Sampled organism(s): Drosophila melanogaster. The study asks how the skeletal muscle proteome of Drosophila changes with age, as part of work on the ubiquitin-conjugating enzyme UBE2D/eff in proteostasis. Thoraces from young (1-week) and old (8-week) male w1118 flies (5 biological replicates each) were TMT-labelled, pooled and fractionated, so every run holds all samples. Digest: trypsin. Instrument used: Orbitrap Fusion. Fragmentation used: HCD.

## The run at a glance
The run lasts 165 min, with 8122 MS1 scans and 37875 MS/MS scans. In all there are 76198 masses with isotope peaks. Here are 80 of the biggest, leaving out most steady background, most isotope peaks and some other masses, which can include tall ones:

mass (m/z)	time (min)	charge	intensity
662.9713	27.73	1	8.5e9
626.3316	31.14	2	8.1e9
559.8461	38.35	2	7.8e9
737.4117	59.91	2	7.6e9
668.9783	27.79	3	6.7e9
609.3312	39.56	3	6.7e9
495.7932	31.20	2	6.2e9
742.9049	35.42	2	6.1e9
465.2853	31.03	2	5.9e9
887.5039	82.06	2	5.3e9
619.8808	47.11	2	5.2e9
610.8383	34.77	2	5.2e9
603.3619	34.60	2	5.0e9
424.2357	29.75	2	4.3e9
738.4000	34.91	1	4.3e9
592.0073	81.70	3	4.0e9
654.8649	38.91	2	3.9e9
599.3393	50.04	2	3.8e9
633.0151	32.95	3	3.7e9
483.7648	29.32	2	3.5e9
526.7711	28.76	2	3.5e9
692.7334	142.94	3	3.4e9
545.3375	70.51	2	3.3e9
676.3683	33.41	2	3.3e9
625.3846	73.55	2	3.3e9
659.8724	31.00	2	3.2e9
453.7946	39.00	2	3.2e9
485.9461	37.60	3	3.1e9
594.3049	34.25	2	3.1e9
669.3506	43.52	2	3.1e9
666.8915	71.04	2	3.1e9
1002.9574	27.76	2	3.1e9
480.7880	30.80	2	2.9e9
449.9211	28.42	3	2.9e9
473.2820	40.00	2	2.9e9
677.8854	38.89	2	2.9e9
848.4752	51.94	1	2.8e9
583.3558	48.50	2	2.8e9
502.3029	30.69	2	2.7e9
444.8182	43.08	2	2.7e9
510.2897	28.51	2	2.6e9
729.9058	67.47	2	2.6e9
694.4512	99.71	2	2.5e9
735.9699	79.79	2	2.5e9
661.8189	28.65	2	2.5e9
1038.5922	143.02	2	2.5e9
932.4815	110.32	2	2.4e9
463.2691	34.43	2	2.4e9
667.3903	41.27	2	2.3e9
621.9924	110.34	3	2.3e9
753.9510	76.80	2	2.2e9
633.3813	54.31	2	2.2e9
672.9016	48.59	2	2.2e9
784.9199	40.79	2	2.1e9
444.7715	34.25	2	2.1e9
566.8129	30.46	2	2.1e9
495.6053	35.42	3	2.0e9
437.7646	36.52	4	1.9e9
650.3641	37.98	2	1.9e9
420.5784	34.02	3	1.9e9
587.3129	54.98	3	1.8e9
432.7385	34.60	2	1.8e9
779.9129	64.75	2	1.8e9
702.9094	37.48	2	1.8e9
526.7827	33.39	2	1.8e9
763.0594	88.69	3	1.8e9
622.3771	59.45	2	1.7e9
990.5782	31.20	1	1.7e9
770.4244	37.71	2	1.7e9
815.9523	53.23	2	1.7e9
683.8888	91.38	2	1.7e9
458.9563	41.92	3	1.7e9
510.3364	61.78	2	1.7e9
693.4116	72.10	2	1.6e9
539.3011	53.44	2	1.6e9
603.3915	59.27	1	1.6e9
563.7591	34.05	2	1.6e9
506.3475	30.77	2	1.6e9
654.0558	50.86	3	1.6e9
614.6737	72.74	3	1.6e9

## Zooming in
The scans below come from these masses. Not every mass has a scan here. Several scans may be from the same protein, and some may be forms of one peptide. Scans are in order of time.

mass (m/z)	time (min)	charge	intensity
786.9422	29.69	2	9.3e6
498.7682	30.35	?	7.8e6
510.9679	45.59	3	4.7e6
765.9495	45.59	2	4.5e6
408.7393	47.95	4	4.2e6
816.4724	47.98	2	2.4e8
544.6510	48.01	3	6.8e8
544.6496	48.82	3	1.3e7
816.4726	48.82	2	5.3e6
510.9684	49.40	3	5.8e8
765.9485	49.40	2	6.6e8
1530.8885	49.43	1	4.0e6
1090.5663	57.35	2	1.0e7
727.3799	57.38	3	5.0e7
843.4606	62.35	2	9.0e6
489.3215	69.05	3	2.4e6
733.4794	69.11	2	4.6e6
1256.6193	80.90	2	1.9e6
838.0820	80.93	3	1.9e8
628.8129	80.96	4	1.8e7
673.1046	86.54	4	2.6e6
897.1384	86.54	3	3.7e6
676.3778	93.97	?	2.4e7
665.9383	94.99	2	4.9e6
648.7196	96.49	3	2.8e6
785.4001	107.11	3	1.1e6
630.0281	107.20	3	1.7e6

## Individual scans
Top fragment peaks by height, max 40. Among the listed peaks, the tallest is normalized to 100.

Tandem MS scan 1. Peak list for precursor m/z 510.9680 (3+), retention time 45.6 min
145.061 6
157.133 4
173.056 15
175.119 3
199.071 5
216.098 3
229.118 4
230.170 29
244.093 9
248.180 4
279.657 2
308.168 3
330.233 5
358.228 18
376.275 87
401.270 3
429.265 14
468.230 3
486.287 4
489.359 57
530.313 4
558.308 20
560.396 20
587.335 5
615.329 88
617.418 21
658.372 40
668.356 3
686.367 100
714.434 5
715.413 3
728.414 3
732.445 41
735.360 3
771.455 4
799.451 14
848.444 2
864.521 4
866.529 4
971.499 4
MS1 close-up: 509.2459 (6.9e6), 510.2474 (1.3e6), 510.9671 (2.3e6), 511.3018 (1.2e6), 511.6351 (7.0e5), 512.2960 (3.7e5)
Proposed peptide: (tmt)-QAEGAIDGALK(tmt) (99%)
Peak labels:
145.061 6 internal-DG-CO
157.133 4 none
173.056 15 internal-DG
175.119 3 none
199.071 5 none
216.098 3 none
229.118 4 internal-ID
230.170 29 cleaved tag
244.093 9 internal-DGA
248.180 4 none
279.657 2 none
308.168 3 none
330.233 5 a(1)+
358.228 18 b(1)+
376.275 87 y(1)+
401.270 3 a(2)+
429.265 14 b(2)+
468.230 3 none
486.287 4 none
489.359 57 y(2)+
530.313 4 a(3)+
558.308 20 b(3)+
560.396 20 y(3)+
587.335 5 y(10)++
615.329 88 b(4)+
617.418 21 y(4)+
658.372 40 a(5)+
668.356 3 b(5)-H2O+
686.367 100 b(5)+
714.434 5 y(5)-H2O+
715.413 3 y(5)-NH3+
728.414 3 none
732.445 41 y(5)+
735.360 3 none
771.455 4 a(6)+
799.451 14 b(6)+
848.444 2 none
864.521 4 none
866.529 4 none
971.499 4 b(8)+

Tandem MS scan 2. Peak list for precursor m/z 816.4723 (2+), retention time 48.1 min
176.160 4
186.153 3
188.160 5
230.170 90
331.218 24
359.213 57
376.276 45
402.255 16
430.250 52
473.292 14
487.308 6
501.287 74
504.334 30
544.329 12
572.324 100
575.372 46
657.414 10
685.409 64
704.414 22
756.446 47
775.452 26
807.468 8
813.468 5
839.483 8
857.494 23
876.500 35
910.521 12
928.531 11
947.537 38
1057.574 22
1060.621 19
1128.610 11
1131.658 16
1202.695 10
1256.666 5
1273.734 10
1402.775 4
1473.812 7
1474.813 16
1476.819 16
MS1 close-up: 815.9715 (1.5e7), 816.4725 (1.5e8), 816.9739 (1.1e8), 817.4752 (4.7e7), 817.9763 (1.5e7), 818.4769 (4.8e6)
Proposed peptide: (tmt)-EAAALATAEAQK(tmt) (99%)
Peak labels:
176.160 4 none
186.153 3 none
188.160 5 none
230.170 90 cleaved tag
331.218 24 a(1)+
359.213 57 b(1)+
376.276 45 y(1)+
402.255 16 a(2)+
430.250 52 b(2)+
473.292 14 a(3)+
487.308 6 y(2)-NH3+
501.287 74 b(3)+
504.334 30 y(2)+
544.329 12 a(4)+
572.324 100 b(4)+
575.372 46 y(3)+
657.414 10 a(5)+
685.409 64 b(5)+
704.414 22 y(4)+
756.446 47 b(6)+
775.452 26 y(5)+
807.468 8 precursor-H2O++
813.468 5 none
839.483 8 b(7)-H2O+
857.494 23 b(7)+
876.500 35 y(6)+
910.521 12 b(8)-H2O+
928.531 11 b(8)+
947.537 38 y(7)+
1057.574 22 b(9)+
1060.621 19 y(8)+
1128.610 11 b(10)+
1131.658 16 y(9)+
1202.695 10 y(10)+
1256.666 5 b(11)+
1273.734 10 y(11)+
1402.775 4 none
1473.812 7 none
1474.813 16 none
1476.819 16 none

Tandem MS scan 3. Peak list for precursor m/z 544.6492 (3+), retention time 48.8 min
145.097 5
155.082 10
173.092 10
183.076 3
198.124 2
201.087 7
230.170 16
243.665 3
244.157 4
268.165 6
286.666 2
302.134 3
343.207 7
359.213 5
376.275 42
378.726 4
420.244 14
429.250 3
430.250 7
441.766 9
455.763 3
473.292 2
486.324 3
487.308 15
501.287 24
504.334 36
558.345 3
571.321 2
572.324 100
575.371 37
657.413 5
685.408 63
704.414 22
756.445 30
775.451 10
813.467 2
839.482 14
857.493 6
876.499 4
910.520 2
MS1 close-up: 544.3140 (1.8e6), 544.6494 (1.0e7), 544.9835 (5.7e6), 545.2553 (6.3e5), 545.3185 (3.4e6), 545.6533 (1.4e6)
Same neutral mass as scan 2, at another charge. Shared peaks include that scan's b(6)+, b(7)+, y(1)+, y(2)+, y(3)+, y(4)+, y(5)+ and y(6)+.
Proposed peptide: (tmt)-EAAALATAEAQK(tmt) (99%)
Peak labels:
145.097 5 internal-AT-CO
155.082 10 internal-AT-H2O
173.092 10 internal-AT
183.076 3 internal-AE-H2O
198.124 2 none
201.087 7 internal-AE
230.170 16 cleaved tag
243.665 3 none
244.157 4 y(2)-NH3++
268.165 6 none
286.666 2 none
302.134 3 internal-TAE
343.207 7 none
359.213 5 b(1)+
376.275 42 y(1)+
378.726 4 none
420.244 14 none
429.250 3 none
430.250 7 b(2)+
441.766 9 none
455.763 3 none
473.292 2 a(3)+
486.324 3 y(2)-H2O+
487.308 15 y(2)-NH3+
501.287 24 b(3)+
504.334 36 y(2)+
558.345 3 y(3)-NH3+
571.321 2 none
572.324 100 b(4)+
575.371 37 y(3)+
657.413 5 a(5)+
685.408 63 b(5)+
704.414 22 y(4)+
756.445 30 b(6)+
775.451 10 y(5)+
813.467 2 none
839.482 14 b(7)-H2O+
857.493 6 b(7)+
876.499 4 y(6)+
910.520 2 b(8)-H2O+

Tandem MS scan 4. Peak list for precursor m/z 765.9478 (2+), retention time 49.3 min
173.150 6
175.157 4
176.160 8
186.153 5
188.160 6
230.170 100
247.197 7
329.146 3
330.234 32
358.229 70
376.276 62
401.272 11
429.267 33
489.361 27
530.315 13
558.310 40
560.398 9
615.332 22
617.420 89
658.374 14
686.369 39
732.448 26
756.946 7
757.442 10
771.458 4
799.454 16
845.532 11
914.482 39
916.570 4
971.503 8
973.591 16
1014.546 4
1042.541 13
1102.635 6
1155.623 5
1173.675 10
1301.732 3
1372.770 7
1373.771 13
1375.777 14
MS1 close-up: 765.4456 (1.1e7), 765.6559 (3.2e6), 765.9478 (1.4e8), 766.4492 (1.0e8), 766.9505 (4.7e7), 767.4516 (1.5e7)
Same neutral mass as scan 1, in a different charge state, but 4 min later. The peaks in common include scan 1's b(5)+, b(6)+, b(8)+, y(1)+, y(2)+, y(3)+, y(4)+ and y(5)+.
Proposed peptide: (tmt)-QAEGAIDGALK(tmt) (99%)
Peak labels:
173.150 6 none
175.157 4 none
176.160 8 none
186.153 5 none
188.160 6 none
230.170 100 cleaved tag
247.197 7 none
329.146 3 internal-AEGA
330.234 32 a(1)+
358.229 70 b(1)+
376.276 62 y(1)+
401.272 11 a(2)+
429.267 33 b(2)+
489.361 27 y(2)+
530.315 13 a(3)+
558.310 40 b(3)+
560.398 9 y(3)+
615.332 22 b(4)+
617.420 89 y(4)+
658.374 14 a(5)+
686.369 39 b(5)+
732.448 26 y(5)+
756.946 7 precursor-H2O++
757.442 10 precursor-NH3++
771.458 4 a(6)+
799.454 16 b(6)+
845.532 11 y(6)+
914.482 39 b(7)+
916.570 4 y(7)+
971.503 8 b(8)+
973.591 16 y(8)+
1014.546 4 a(9)+
1042.541 13 b(9)+
1102.635 6 y(9)+
1155.623 5 b(10)+
1173.675 10 y(10)+
1301.732 3 none
1372.770 7 none
1373.771 13 none
1375.777 14 none

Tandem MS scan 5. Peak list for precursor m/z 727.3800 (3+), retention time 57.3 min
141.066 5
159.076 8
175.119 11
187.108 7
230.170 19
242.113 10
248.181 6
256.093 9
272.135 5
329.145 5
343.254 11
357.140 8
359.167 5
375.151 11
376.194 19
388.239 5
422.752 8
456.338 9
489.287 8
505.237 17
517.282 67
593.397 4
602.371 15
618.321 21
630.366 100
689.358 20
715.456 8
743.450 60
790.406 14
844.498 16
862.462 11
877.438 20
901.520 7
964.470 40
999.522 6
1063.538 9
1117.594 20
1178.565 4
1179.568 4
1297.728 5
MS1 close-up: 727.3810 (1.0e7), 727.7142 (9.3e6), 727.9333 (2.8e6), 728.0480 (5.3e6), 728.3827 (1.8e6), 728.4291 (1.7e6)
Proposed peptide: (tmt)-GTEIITGTDVSSTAIESNR (99%)
Peak labels:
141.066 5 internal-TG-H2O
159.076 8 internal-TG
175.119 11 y(1)+
187.108 7 internal-VS
230.170 19 cleaved tag
242.113 10 none
248.181 6 none
256.093 9 none
272.135 5 y(2)-NH3+
329.145 5 none
343.254 11 none
357.140 8 none
359.167 5 y(3)-NH3+
375.151 11 internal-TGTD
376.194 19 y(3)+
388.239 5 b(2)+
422.752 8 none
456.338 9 none
489.287 8 a(3)+
505.237 17 y(4)+
517.282 67 b(3)+
593.397 4 none
602.371 15 a(4)+
618.321 21 y(5)+
630.366 100 b(4)+
689.358 20 y(6)+
715.456 8 a(5)+
743.450 60 b(5)+
790.406 14 y(7)+
844.498 16 b(6)+
862.462 11 none
877.438 20 y(8)+
901.520 7 b(7)+
964.470 40 y(9)+
999.522 6 none
1063.538 9 y(10)+
1117.594 20 b(9)+
1178.565 4 y(11)+
1179.568 4 y(11)+ isotope
1297.728 5 none

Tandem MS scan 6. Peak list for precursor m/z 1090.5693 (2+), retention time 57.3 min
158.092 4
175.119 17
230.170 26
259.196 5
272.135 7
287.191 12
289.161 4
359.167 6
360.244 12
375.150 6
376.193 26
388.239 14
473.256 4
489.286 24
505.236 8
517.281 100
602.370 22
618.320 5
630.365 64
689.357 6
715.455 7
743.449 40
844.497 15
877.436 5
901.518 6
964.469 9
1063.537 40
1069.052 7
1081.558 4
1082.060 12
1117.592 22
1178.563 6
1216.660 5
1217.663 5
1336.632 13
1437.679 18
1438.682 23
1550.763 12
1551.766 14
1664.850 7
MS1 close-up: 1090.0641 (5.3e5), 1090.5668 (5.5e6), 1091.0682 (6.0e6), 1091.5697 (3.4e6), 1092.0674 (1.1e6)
The same neutral mass as scan 5, at another charge and at about the same time. Shared peaks include that scan's y(3)+, y(4)+, y(5)+, y(6)+, y(8)+, y(9)+, y(10)+ and y(11)+.
Proposed peptide: (tmt)-GTEIITGTDVSSTAIESNR (99%)
Peak labels:
158.092 4 y(1)-NH3+
175.119 17 y(1)+
230.170 26 cleaved tag
259.196 5 a(1)+
272.135 7 y(2)-NH3+
287.191 12 b(1)+
289.161 4 y(2)+
359.167 6 y(3)-NH3+
360.244 12 a(2)+
375.150 6 internal-TGTD
376.193 26 y(3)+
388.239 14 b(2)+
473.256 4 none
489.286 24 a(3)+
505.236 8 y(4)+
517.281 100 b(3)+
602.370 22 a(4)+
618.320 5 y(5)+
630.365 64 b(4)+
689.357 6 y(6)+
715.455 7 a(5)+
743.449 40 b(5)+
844.497 15 b(6)+
877.436 5 y(8)+
901.518 6 b(7)+
964.469 9 y(9)+
1063.537 40 y(10)+
1069.052 7 none
1081.558 4 precursor-H2O++
1082.060 12 precursor-NH3++
1117.592 22 b(9)+
1178.563 6 y(11)+
1216.660 5 b(10)+
1217.663 5 b(10)+ isotope
1336.632 13 y(13)+
1437.679 18 y(14)+
1438.682 23 y(14)+ isotope
1550.763 12 y(15)+
1551.766 14 y(15)+ isotope
1664.850 7 none

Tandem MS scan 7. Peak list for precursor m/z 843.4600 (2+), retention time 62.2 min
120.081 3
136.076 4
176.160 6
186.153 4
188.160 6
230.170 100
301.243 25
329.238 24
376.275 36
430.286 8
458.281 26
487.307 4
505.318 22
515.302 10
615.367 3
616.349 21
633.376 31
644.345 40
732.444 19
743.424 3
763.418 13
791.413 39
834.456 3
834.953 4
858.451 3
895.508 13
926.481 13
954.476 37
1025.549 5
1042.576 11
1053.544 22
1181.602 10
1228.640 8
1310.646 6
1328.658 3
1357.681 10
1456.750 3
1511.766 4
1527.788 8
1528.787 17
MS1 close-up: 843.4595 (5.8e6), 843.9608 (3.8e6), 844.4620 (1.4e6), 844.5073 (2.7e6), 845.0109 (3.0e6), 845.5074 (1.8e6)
Proposed peptide: (tmt)-VEGEFYVQEK(tmt) (99%)
Peak labels:
120.081 3 immonium F
136.076 4 immonium Y
176.160 6 none
186.153 4 none
188.160 6 none
230.170 100 cleaved tag
301.243 25 a(1)+
329.238 24 b(1)+
376.275 36 y(1)+
430.286 8 a(2)+
458.281 26 b(2)+
487.307 4 a(3)+
505.318 22 y(2)+
515.302 10 b(3)+
615.367 3 y(3)-H2O+
616.349 21 y(3)-NH3+
633.376 31 y(3)+
644.345 40 b(4)+
732.444 19 y(4)+
743.424 3 none
763.418 13 a(5)+
791.413 39 b(5)+
834.456 3 precursor-H2O++
834.953 4 precursor-NH3++
858.451 3 none
895.508 13 y(5)+
926.481 13 a(6)+
954.476 37 b(6)+
1025.549 5 y(6)-NH3+
1042.576 11 y(6)+
1053.544 22 b(7)+
1181.602 10 b(8)+
1228.640 8 y(8)+
1310.646 6 b(9)+
1328.658 3 none
1357.681 10 y(9)+
1456.750 3 none
1511.766 4 none
1527.788 8 none
1528.787 17 none

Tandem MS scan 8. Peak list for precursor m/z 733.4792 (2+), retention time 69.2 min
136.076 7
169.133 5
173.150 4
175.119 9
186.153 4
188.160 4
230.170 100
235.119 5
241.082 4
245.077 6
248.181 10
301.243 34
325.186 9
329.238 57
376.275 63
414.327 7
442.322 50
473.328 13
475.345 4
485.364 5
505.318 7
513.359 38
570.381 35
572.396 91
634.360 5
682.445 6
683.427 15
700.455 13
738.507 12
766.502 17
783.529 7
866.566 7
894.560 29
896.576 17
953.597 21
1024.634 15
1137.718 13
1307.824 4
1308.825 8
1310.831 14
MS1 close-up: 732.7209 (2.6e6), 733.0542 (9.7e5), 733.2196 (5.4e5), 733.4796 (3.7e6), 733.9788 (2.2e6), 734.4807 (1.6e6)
Proposed peptide: (tmt)-VLAGPVQPVK(tmt) (99%)
Peak labels:
136.076 7 none
169.133 5 none
173.150 4 none
175.119 9 none
186.153 4 none
188.160 4 none
230.170 100 cleaved tag
235.119 5 none
241.082 4 none
245.077 6 none
248.181 10 none
301.243 34 a(1)+
325.186 9 internal-PVQ
329.238 57 b(1)+
376.275 63 y(1)+
414.327 7 a(2)+
442.322 50 b(2)+
473.328 13 none
475.345 4 y(2)+
485.364 5 a(3)+
505.318 7 none
513.359 38 b(3)+
570.381 35 b(4)+
572.396 91 y(3)+
634.360 5 none
682.445 6 y(4)-H2O+
683.427 15 y(4)-NH3+
700.455 13 y(4)+
738.507 12 a(6)+
766.502 17 b(6)+
783.529 7 none
866.566 7 a(7)+
894.560 29 b(7)+
896.576 17 y(6)+
953.597 21 y(7)+
1024.634 15 y(8)+
1137.718 13 y(9)+
1307.824 4 none
1308.825 8 none
1310.831 14 none

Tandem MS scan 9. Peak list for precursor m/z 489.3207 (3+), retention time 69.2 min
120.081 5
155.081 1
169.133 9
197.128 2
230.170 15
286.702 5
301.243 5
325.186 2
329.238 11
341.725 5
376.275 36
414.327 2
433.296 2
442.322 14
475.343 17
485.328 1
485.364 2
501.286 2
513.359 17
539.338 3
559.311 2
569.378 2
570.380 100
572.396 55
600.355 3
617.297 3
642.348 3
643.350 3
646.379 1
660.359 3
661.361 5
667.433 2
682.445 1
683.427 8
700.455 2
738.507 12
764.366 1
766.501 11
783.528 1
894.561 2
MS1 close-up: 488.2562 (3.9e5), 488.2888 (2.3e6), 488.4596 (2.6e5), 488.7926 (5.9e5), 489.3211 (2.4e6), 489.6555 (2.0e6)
Same neutral mass as scan 8, at another charge and at about the same time. Shared peaks include scan 8's b(3)+, b(4)+, b(6)+, b(7)+, y(1)+, y(2)+, y(3)+ and y(4)+.
Proposed peptide: (tmt)-VLAGPVQPVK(tmt) (99%)
Peak labels:
120.081 5 none
155.081 1 internal-GP
169.133 9 internal-PV-CO
197.128 2 internal-PV
230.170 15 cleaved tag
286.702 5 y(3)++
301.243 5 a(1)+
325.186 2 internal-PVQ
329.238 11 b(1)+
341.725 5 none
376.275 36 y(1)+
414.327 2 a(2)+
433.296 2 none
442.322 14 b(2)+
475.343 17 y(2)+
485.328 1 none
485.364 2 a(3)+
501.286 2 none
513.359 17 b(3)+
539.338 3 none
559.311 2 none
569.378 2 none
570.380 100 b(4)+
572.396 55 y(3)+
600.355 3 none
617.297 3 none
642.348 3 none
643.350 3 none
646.379 1 none
660.359 3 none
661.361 5 none
667.433 2 b(5)+
682.445 1 y(4)-H2O+
683.427 8 y(4)-NH3+
700.455 2 y(4)+
738.507 12 a(6)+
764.366 1 none
766.501 11 b(6)+
783.528 1 none
894.561 2 b(7)+

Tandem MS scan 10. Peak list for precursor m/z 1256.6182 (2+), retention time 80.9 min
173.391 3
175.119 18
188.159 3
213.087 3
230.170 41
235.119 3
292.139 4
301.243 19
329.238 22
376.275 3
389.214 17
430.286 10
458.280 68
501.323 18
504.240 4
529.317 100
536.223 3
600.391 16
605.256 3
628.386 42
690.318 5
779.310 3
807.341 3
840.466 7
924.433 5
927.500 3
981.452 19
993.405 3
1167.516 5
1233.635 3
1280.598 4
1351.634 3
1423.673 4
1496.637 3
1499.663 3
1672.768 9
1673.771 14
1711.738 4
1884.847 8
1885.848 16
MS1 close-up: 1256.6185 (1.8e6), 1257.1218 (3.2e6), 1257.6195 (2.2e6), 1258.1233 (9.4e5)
Proposed peptide: (tmt)-VEAVPDSYAALGEGPHWDVDR (99%)
Peak labels:
173.391 3 none
175.119 18 y(1)+
188.159 3 none
213.087 3 internal-PD
230.170 41 cleaved tag
235.119 3 internal-PH
292.139 4 internal-GPH
301.243 19 a(1)+
329.238 22 b(1)+
376.275 3 none
389.214 17 y(3)+
430.286 10 a(2)+
458.280 68 b(2)+
501.323 18 a(3)+
504.240 4 y(4)+
529.317 100 b(3)+
536.223 3 internal-PHWD
600.391 16 a(4)+
605.256 3 internal-PDSYAA
628.386 42 b(4)+
690.318 5 y(5)+
779.310 3 none
807.341 3 none
840.466 7 b(6)+
924.433 5 y(7)+
927.500 3 b(7)+
981.452 19 y(8)+
993.405 3 none
1167.516 5 y(10)+
1233.635 3 none
1280.598 4 y(11)+
1351.634 3 y(12)+
1423.673 4 none
1496.637 3 none
1499.663 3 none
1672.768 9 y(15)+
1673.771 14 y(15)+ isotope
1711.738 4 none
1884.847 8 y(17)+
1885.848 16 y(17)+ isotope

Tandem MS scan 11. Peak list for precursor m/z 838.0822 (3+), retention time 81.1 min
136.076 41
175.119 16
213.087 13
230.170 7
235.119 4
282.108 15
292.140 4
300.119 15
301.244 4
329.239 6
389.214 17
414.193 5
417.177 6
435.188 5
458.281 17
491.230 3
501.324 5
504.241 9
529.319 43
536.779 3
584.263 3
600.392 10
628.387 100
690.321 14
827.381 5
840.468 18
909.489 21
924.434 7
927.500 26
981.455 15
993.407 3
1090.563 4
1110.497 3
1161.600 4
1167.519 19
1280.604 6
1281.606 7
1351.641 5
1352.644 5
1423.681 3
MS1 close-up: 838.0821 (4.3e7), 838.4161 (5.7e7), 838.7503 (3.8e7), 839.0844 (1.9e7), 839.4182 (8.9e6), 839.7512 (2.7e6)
Same neutral mass as scan 10, at another charge and at about the same time. Shared peaks include scan 10's y(3)+, y(4)+, y(5)+, y(7)+, y(8)+, y(10)+, y(11)+ and y(12)+.
Proposed peptide: (tmt)-VEAVPDSYAALGEGPHWDVDR (99%)
Peak labels:
136.076 41 immonium Y
175.119 16 y(1)+
213.087 13 internal-PD
230.170 7 cleaved tag
235.119 4 internal-PH
282.108 15 internal-PDS-H2O
292.140 4 internal-GPH
300.119 15 internal-PDS
301.244 4 a(1)+
329.239 6 b(1)+
389.214 17 y(3)+
414.193 5 y(6)++
417.177 6 none
435.188 5 none
458.281 17 b(2)+
491.230 3 y(8)++
501.324 5 a(3)+
504.241 9 y(4)+
529.319 43 b(3)+
536.779 3 none
584.263 3 y(10)++
600.392 10 a(4)+
628.387 100 b(4)+
690.321 14 y(5)+
827.381 5 y(6)+
840.468 18 b(6)+
909.489 21 b(7)-H2O+
924.434 7 y(7)+
927.500 26 b(7)+
981.455 15 y(8)+
993.407 3 none
1090.563 4 b(8)+
1110.497 3 y(9)+
1161.600 4 b(9)+
1167.519 19 y(10)+
1280.604 6 y(11)+
1281.606 7 y(11)+ isotope
1351.641 5 y(12)+
1352.644 5 y(12)+ isotope
1423.681 3 none

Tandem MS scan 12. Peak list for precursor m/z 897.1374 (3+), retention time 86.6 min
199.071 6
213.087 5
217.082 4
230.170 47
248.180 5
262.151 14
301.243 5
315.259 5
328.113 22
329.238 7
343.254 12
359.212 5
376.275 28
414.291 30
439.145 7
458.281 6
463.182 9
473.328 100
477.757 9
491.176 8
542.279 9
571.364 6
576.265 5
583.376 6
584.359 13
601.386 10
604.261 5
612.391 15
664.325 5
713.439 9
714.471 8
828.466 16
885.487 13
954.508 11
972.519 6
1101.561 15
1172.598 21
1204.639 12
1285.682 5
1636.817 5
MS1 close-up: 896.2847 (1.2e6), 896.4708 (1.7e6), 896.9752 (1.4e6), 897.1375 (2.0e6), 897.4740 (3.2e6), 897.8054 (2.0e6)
Proposed peptide: (tmt)-LAPTTDGSEAIAEPDDYLQPK(tmt) (99%)
Peak labels:
199.071 6 internal-TD-H2O
213.087 5 internal-PD
217.082 4 internal-TD
230.170 47 cleaved tag
248.180 5 none
262.151 14 none
301.243 5 none
315.259 5 a(1)+
328.113 22 internal-PDD
329.238 7 none
343.254 12 b(1)+
359.212 5 none
376.275 28 y(1)+
414.291 30 b(2)+
439.145 7 none
458.281 6 none
463.182 9 none
473.328 100 y(2)+
477.757 9 none
491.176 8 internal-PDDY
542.279 9 none
571.364 6 none
576.265 5 none
583.376 6 y(3)-H2O+
584.359 13 y(3)-NH3+
601.386 10 y(3)+
604.261 5 internal-PDDYL
612.391 15 b(4)+
664.325 5 none
713.439 9 b(5)+
714.471 8 y(4)+
828.466 16 b(6)+
885.487 13 b(7)+
954.508 11 b(8)-H2O+
972.519 6 b(8)+
1101.561 15 b(9)+
1172.598 21 b(10)+
1204.639 12 y(8)+
1285.682 5 b(11)+
1636.817 5 none

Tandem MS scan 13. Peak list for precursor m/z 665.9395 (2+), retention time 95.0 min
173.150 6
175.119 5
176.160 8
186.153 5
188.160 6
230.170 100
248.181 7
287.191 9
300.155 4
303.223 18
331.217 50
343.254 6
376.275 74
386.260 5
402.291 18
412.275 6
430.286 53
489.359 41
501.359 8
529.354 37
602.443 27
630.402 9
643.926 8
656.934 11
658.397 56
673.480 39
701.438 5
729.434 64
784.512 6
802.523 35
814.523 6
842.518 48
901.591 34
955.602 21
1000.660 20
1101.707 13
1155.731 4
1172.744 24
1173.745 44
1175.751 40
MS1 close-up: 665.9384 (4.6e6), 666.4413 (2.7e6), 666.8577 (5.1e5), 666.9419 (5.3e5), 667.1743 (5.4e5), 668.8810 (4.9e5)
Proposed peptide: (tmt)-TVVEALLK(tmt) (99%)
Peak labels:
173.150 6 none
175.119 5 none
176.160 8 none
186.153 5 none
188.160 6 none
230.170 100 cleaved tag
248.181 7 none
287.191 9 none
300.155 4 internal-VEA
303.223 18 a(1)+
331.217 50 b(1)+
343.254 6 none
376.275 74 y(1)+
386.260 5 none
402.291 18 a(2)+
412.275 6 b(2)-H2O+
430.286 53 b(2)+
489.359 41 y(2)+
501.359 8 a(3)+
529.354 37 b(3)+
602.443 27 y(3)+
630.402 9 a(4)+
643.926 8 none
656.934 11 precursor-H2O++
658.397 56 b(4)+
673.480 39 y(4)+
701.438 5 a(5)+
729.434 64 b(5)+
784.512 6 y(5)-H2O+
802.523 35 y(5)+
814.523 6 a(6)+
842.518 48 b(6)+
901.591 34 y(6)+
955.602 21 b(7)+
1000.660 20 y(7)+
1101.707 13 none
1155.731 4 none
1172.744 24 none
1173.745 44 none
1175.751 40 none

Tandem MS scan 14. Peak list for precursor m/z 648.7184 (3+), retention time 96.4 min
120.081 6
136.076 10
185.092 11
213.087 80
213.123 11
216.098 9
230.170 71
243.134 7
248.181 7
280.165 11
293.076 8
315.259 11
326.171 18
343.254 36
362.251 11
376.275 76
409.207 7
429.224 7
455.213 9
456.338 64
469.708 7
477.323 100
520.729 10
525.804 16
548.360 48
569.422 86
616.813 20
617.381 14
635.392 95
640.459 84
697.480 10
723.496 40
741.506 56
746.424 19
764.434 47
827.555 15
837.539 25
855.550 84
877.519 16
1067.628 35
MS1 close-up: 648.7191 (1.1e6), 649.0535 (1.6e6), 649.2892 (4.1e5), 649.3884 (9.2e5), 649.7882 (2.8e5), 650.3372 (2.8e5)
Proposed peptide: (tmt)-LLLATNPDLESATK(tmt) (99%)
Peak labels:
120.081 6 none
136.076 10 none
185.092 11 internal-PD-CO
213.087 80 internal-PD
213.123 11 none
216.098 9 internal-TN
230.170 71 cleaved tag
243.134 7 internal-LE
248.181 7 none
280.165 11 none
293.076 8 none
315.259 11 a(1)+
326.171 18 internal-PDL
343.254 36 b(1)+
362.251 11 none
376.275 76 y(1)+
409.207 7 none
429.224 7 none
455.213 9 internal-PDLE
456.338 64 b(2)+
469.708 7 none
477.323 100 y(2)+
520.729 10 none
525.804 16 none
548.360 48 y(3)+
569.422 86 b(3)+
616.813 20 none
617.381 14 y(4)-H2O+
635.392 95 y(4)+
640.459 84 b(4)+
697.480 10 none
723.496 40 b(5)-H2O+
741.506 56 b(5)+
746.424 19 y(5)-H2O+
764.434 47 y(5)+
827.555 15 a(6)+
837.539 25 b(6)-H2O+
855.550 84 b(6)+
877.519 16 y(6)+
1067.628 35 b(8)+

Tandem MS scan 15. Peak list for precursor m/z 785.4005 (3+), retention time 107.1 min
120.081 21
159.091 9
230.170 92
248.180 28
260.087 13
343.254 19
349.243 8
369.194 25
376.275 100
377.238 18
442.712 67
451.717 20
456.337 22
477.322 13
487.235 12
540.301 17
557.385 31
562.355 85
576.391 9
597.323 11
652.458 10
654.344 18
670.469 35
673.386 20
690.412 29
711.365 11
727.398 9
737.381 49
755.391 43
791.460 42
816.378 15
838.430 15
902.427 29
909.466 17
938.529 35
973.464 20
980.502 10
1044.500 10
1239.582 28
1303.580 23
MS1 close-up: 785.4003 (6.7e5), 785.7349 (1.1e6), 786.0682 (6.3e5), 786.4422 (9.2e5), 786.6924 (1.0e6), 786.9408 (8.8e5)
Proposed peptide: (tmt)-FYGGTM(ox)AASGDIFTQWK(tmt) (99%)
Peak labels:
120.081 21 immonium F
159.091 9 immonium W
230.170 92 cleaved tag
248.180 28 none
260.087 13 internal-SGD
343.254 19 none
349.243 8 a(1)+
369.194 25 none
376.275 100 y(1)+
377.238 18 b(1)+
442.712 67 none
451.717 20 none
456.337 22 none
477.322 13 none
487.235 12 none
540.301 17 b(2)+
557.385 31 none
562.355 85 y(2)+
576.391 9 none
597.323 11 b(3)+
652.458 10 none
654.344 18 b(4)+
670.469 35 none
673.386 20 y(3)-NH3+
690.412 29 y(3)+
711.365 11 none
727.398 9 a(5)+
737.381 49 b(5)-H2O+
755.391 43 b(5)+
791.460 42 y(4)+
816.378 15 none
838.430 15 b(6)-CH4SO+
902.427 29 b(6)+
909.466 17 b(7)-CH4SO+
938.529 35 y(5)+
973.464 20 b(7)+
980.502 10 b(8)-CH4SO+
1044.500 10 b(8)+
1239.582 28 b(11)-CH4SO+
1303.580 23 b(11)+

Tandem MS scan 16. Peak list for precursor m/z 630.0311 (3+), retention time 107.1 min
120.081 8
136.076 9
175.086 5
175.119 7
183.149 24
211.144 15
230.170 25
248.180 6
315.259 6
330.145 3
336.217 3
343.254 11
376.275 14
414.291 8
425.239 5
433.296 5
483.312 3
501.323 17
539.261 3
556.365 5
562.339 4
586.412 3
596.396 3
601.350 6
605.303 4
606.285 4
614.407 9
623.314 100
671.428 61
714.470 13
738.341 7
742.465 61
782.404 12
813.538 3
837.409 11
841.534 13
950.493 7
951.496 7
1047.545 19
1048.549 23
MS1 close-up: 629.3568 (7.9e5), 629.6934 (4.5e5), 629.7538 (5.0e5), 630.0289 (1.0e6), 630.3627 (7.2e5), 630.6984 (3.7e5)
Proposed peptide: (tmt)-IASLGAVPLVDPSYTR (99%)
Peak labels:
120.081 8 none
136.076 9 immonium Y
175.086 5 none
175.119 7 y(1)+
183.149 24 internal-PL-CO
211.144 15 internal-PL
230.170 25 cleaved tag
248.180 6 none
315.259 6 a(1)+
330.145 3 none
336.217 3 none
343.254 11 b(1)+
376.275 14 none
414.291 8 b(2)+
425.239 5 internal-PLVD
433.296 5 none
483.312 3 b(3)-H2O+
501.323 17 b(3)+
539.261 3 none
556.365 5 none
562.339 4 none
586.412 3 a(4)+
596.396 3 b(4)-H2O+
601.350 6 none
605.303 4 y(5)-H2O+
606.285 4 y(5)-NH3+
614.407 9 b(4)+
623.314 100 y(5)+
671.428 61 b(5)+
714.470 13 a(6)+
738.341 7 y(6)+
742.465 61 b(6)+
782.404 12 none
813.538 3 a(7)+
837.409 11 y(7)+
841.534 13 b(7)+
950.493 7 y(8)+
951.496 7 y(8)+ isotope
1047.545 19 y(9)+
1048.549 23 y(9)+ isotope

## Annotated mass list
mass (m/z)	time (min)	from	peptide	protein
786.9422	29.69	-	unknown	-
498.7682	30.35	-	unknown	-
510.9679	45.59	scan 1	(tmt)-QAEGAIDGALK(tmt)	FI07350p (C9QP80)
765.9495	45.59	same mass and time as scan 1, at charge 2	(tmt)-QAEGAIDGALK(tmt)	FI07350p (C9QP80)
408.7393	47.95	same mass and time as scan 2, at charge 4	(tmt)-EAAALATAEAQK(tmt)	FI07350p (C9QP80)
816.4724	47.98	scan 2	(tmt)-EAAALATAEAQK(tmt)	FI07350p (C9QP80)
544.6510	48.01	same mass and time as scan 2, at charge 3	(tmt)-EAAALATAEAQK(tmt)	FI07350p (C9QP80)
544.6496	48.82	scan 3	(tmt)-EAAALATAEAQK(tmt)	FI07350p (C9QP80)
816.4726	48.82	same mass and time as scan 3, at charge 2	(tmt)-EAAALATAEAQK(tmt)	FI07350p (C9QP80)
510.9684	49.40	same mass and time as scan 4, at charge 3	(tmt)-QAEGAIDGALK(tmt)	FI07350p (C9QP80)
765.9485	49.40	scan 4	(tmt)-QAEGAIDGALK(tmt)	FI07350p (C9QP80)
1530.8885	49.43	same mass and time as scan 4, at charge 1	(tmt)-QAEGAIDGALK(tmt)	FI07350p (C9QP80)
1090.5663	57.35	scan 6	(tmt)-GTEIITGTDVSSTAIESNR	Sdb
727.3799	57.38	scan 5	(tmt)-GTEIITGTDVSSTAIESNR	Sdb
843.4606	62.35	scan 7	(tmt)-VEGEFYVQEK(tmt)	Sdb
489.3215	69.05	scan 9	(tmt)-VLAGPVQPVK(tmt)	CG12105 (Q2XXT0)
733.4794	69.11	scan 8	(tmt)-VLAGPVQPVK(tmt)	CG12105 (Q2XXT0)
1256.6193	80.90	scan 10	(tmt)-VEAVPDSYAALGEGPHWDVDR	Smp-30
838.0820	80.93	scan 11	(tmt)-VEAVPDSYAALGEGPHWDVDR	Smp-30
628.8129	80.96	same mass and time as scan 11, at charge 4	(tmt)-VEAVPDSYAALGEGPHWDVDR	Smp-30
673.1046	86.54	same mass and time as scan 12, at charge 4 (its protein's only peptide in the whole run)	(tmt)-LAPTTDGSEAIAEPDDYLQPK(tmt)	Egfr (rests on one peptide)
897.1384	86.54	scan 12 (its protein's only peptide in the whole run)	(tmt)-LAPTTDGSEAIAEPDDYLQPK(tmt)	Egfr (rests on one peptide)
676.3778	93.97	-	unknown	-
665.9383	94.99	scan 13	(tmt)-TVVEALLK(tmt)	Arms
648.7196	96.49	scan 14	(tmt)-LLLATNPDLESATK(tmt)	Arms
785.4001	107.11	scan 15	(tmt)-FYGGTM(ox)AASGDIFTQWK(tmt)	Smp-30
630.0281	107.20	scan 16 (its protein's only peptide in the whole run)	(tmt)-IASLGAVPLVDPSYTR	SMC3 (rests on one peptide)

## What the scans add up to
- Scans 1, 2, 3 and 4: 2 peptides of FI07350p (CG1648-RB, C9QP80). These scans cover residues 81-92 and 176-186 of its 241 residues.
- Scans 5, 6 and 7: 2 peptides of SAXO downstream of blistered (Sdb, A1Z9M5). These scans cover residues 3212-3221 and 3622-3640 of its 4012 residues.
- Scans 10, 11 and 15: 2 peptides of Regucalcin (Smp-30, D9HS27). These scans cover residues 5-25 and 121-137 of its 303 residues.
- Scans 13 and 14: 2 peptides of Ankyrin repeat-rich membrane spanning, isoform P (Arms, Q9W2I0). These scans cover residues 448-455 and 485-498 of its 1642 residues.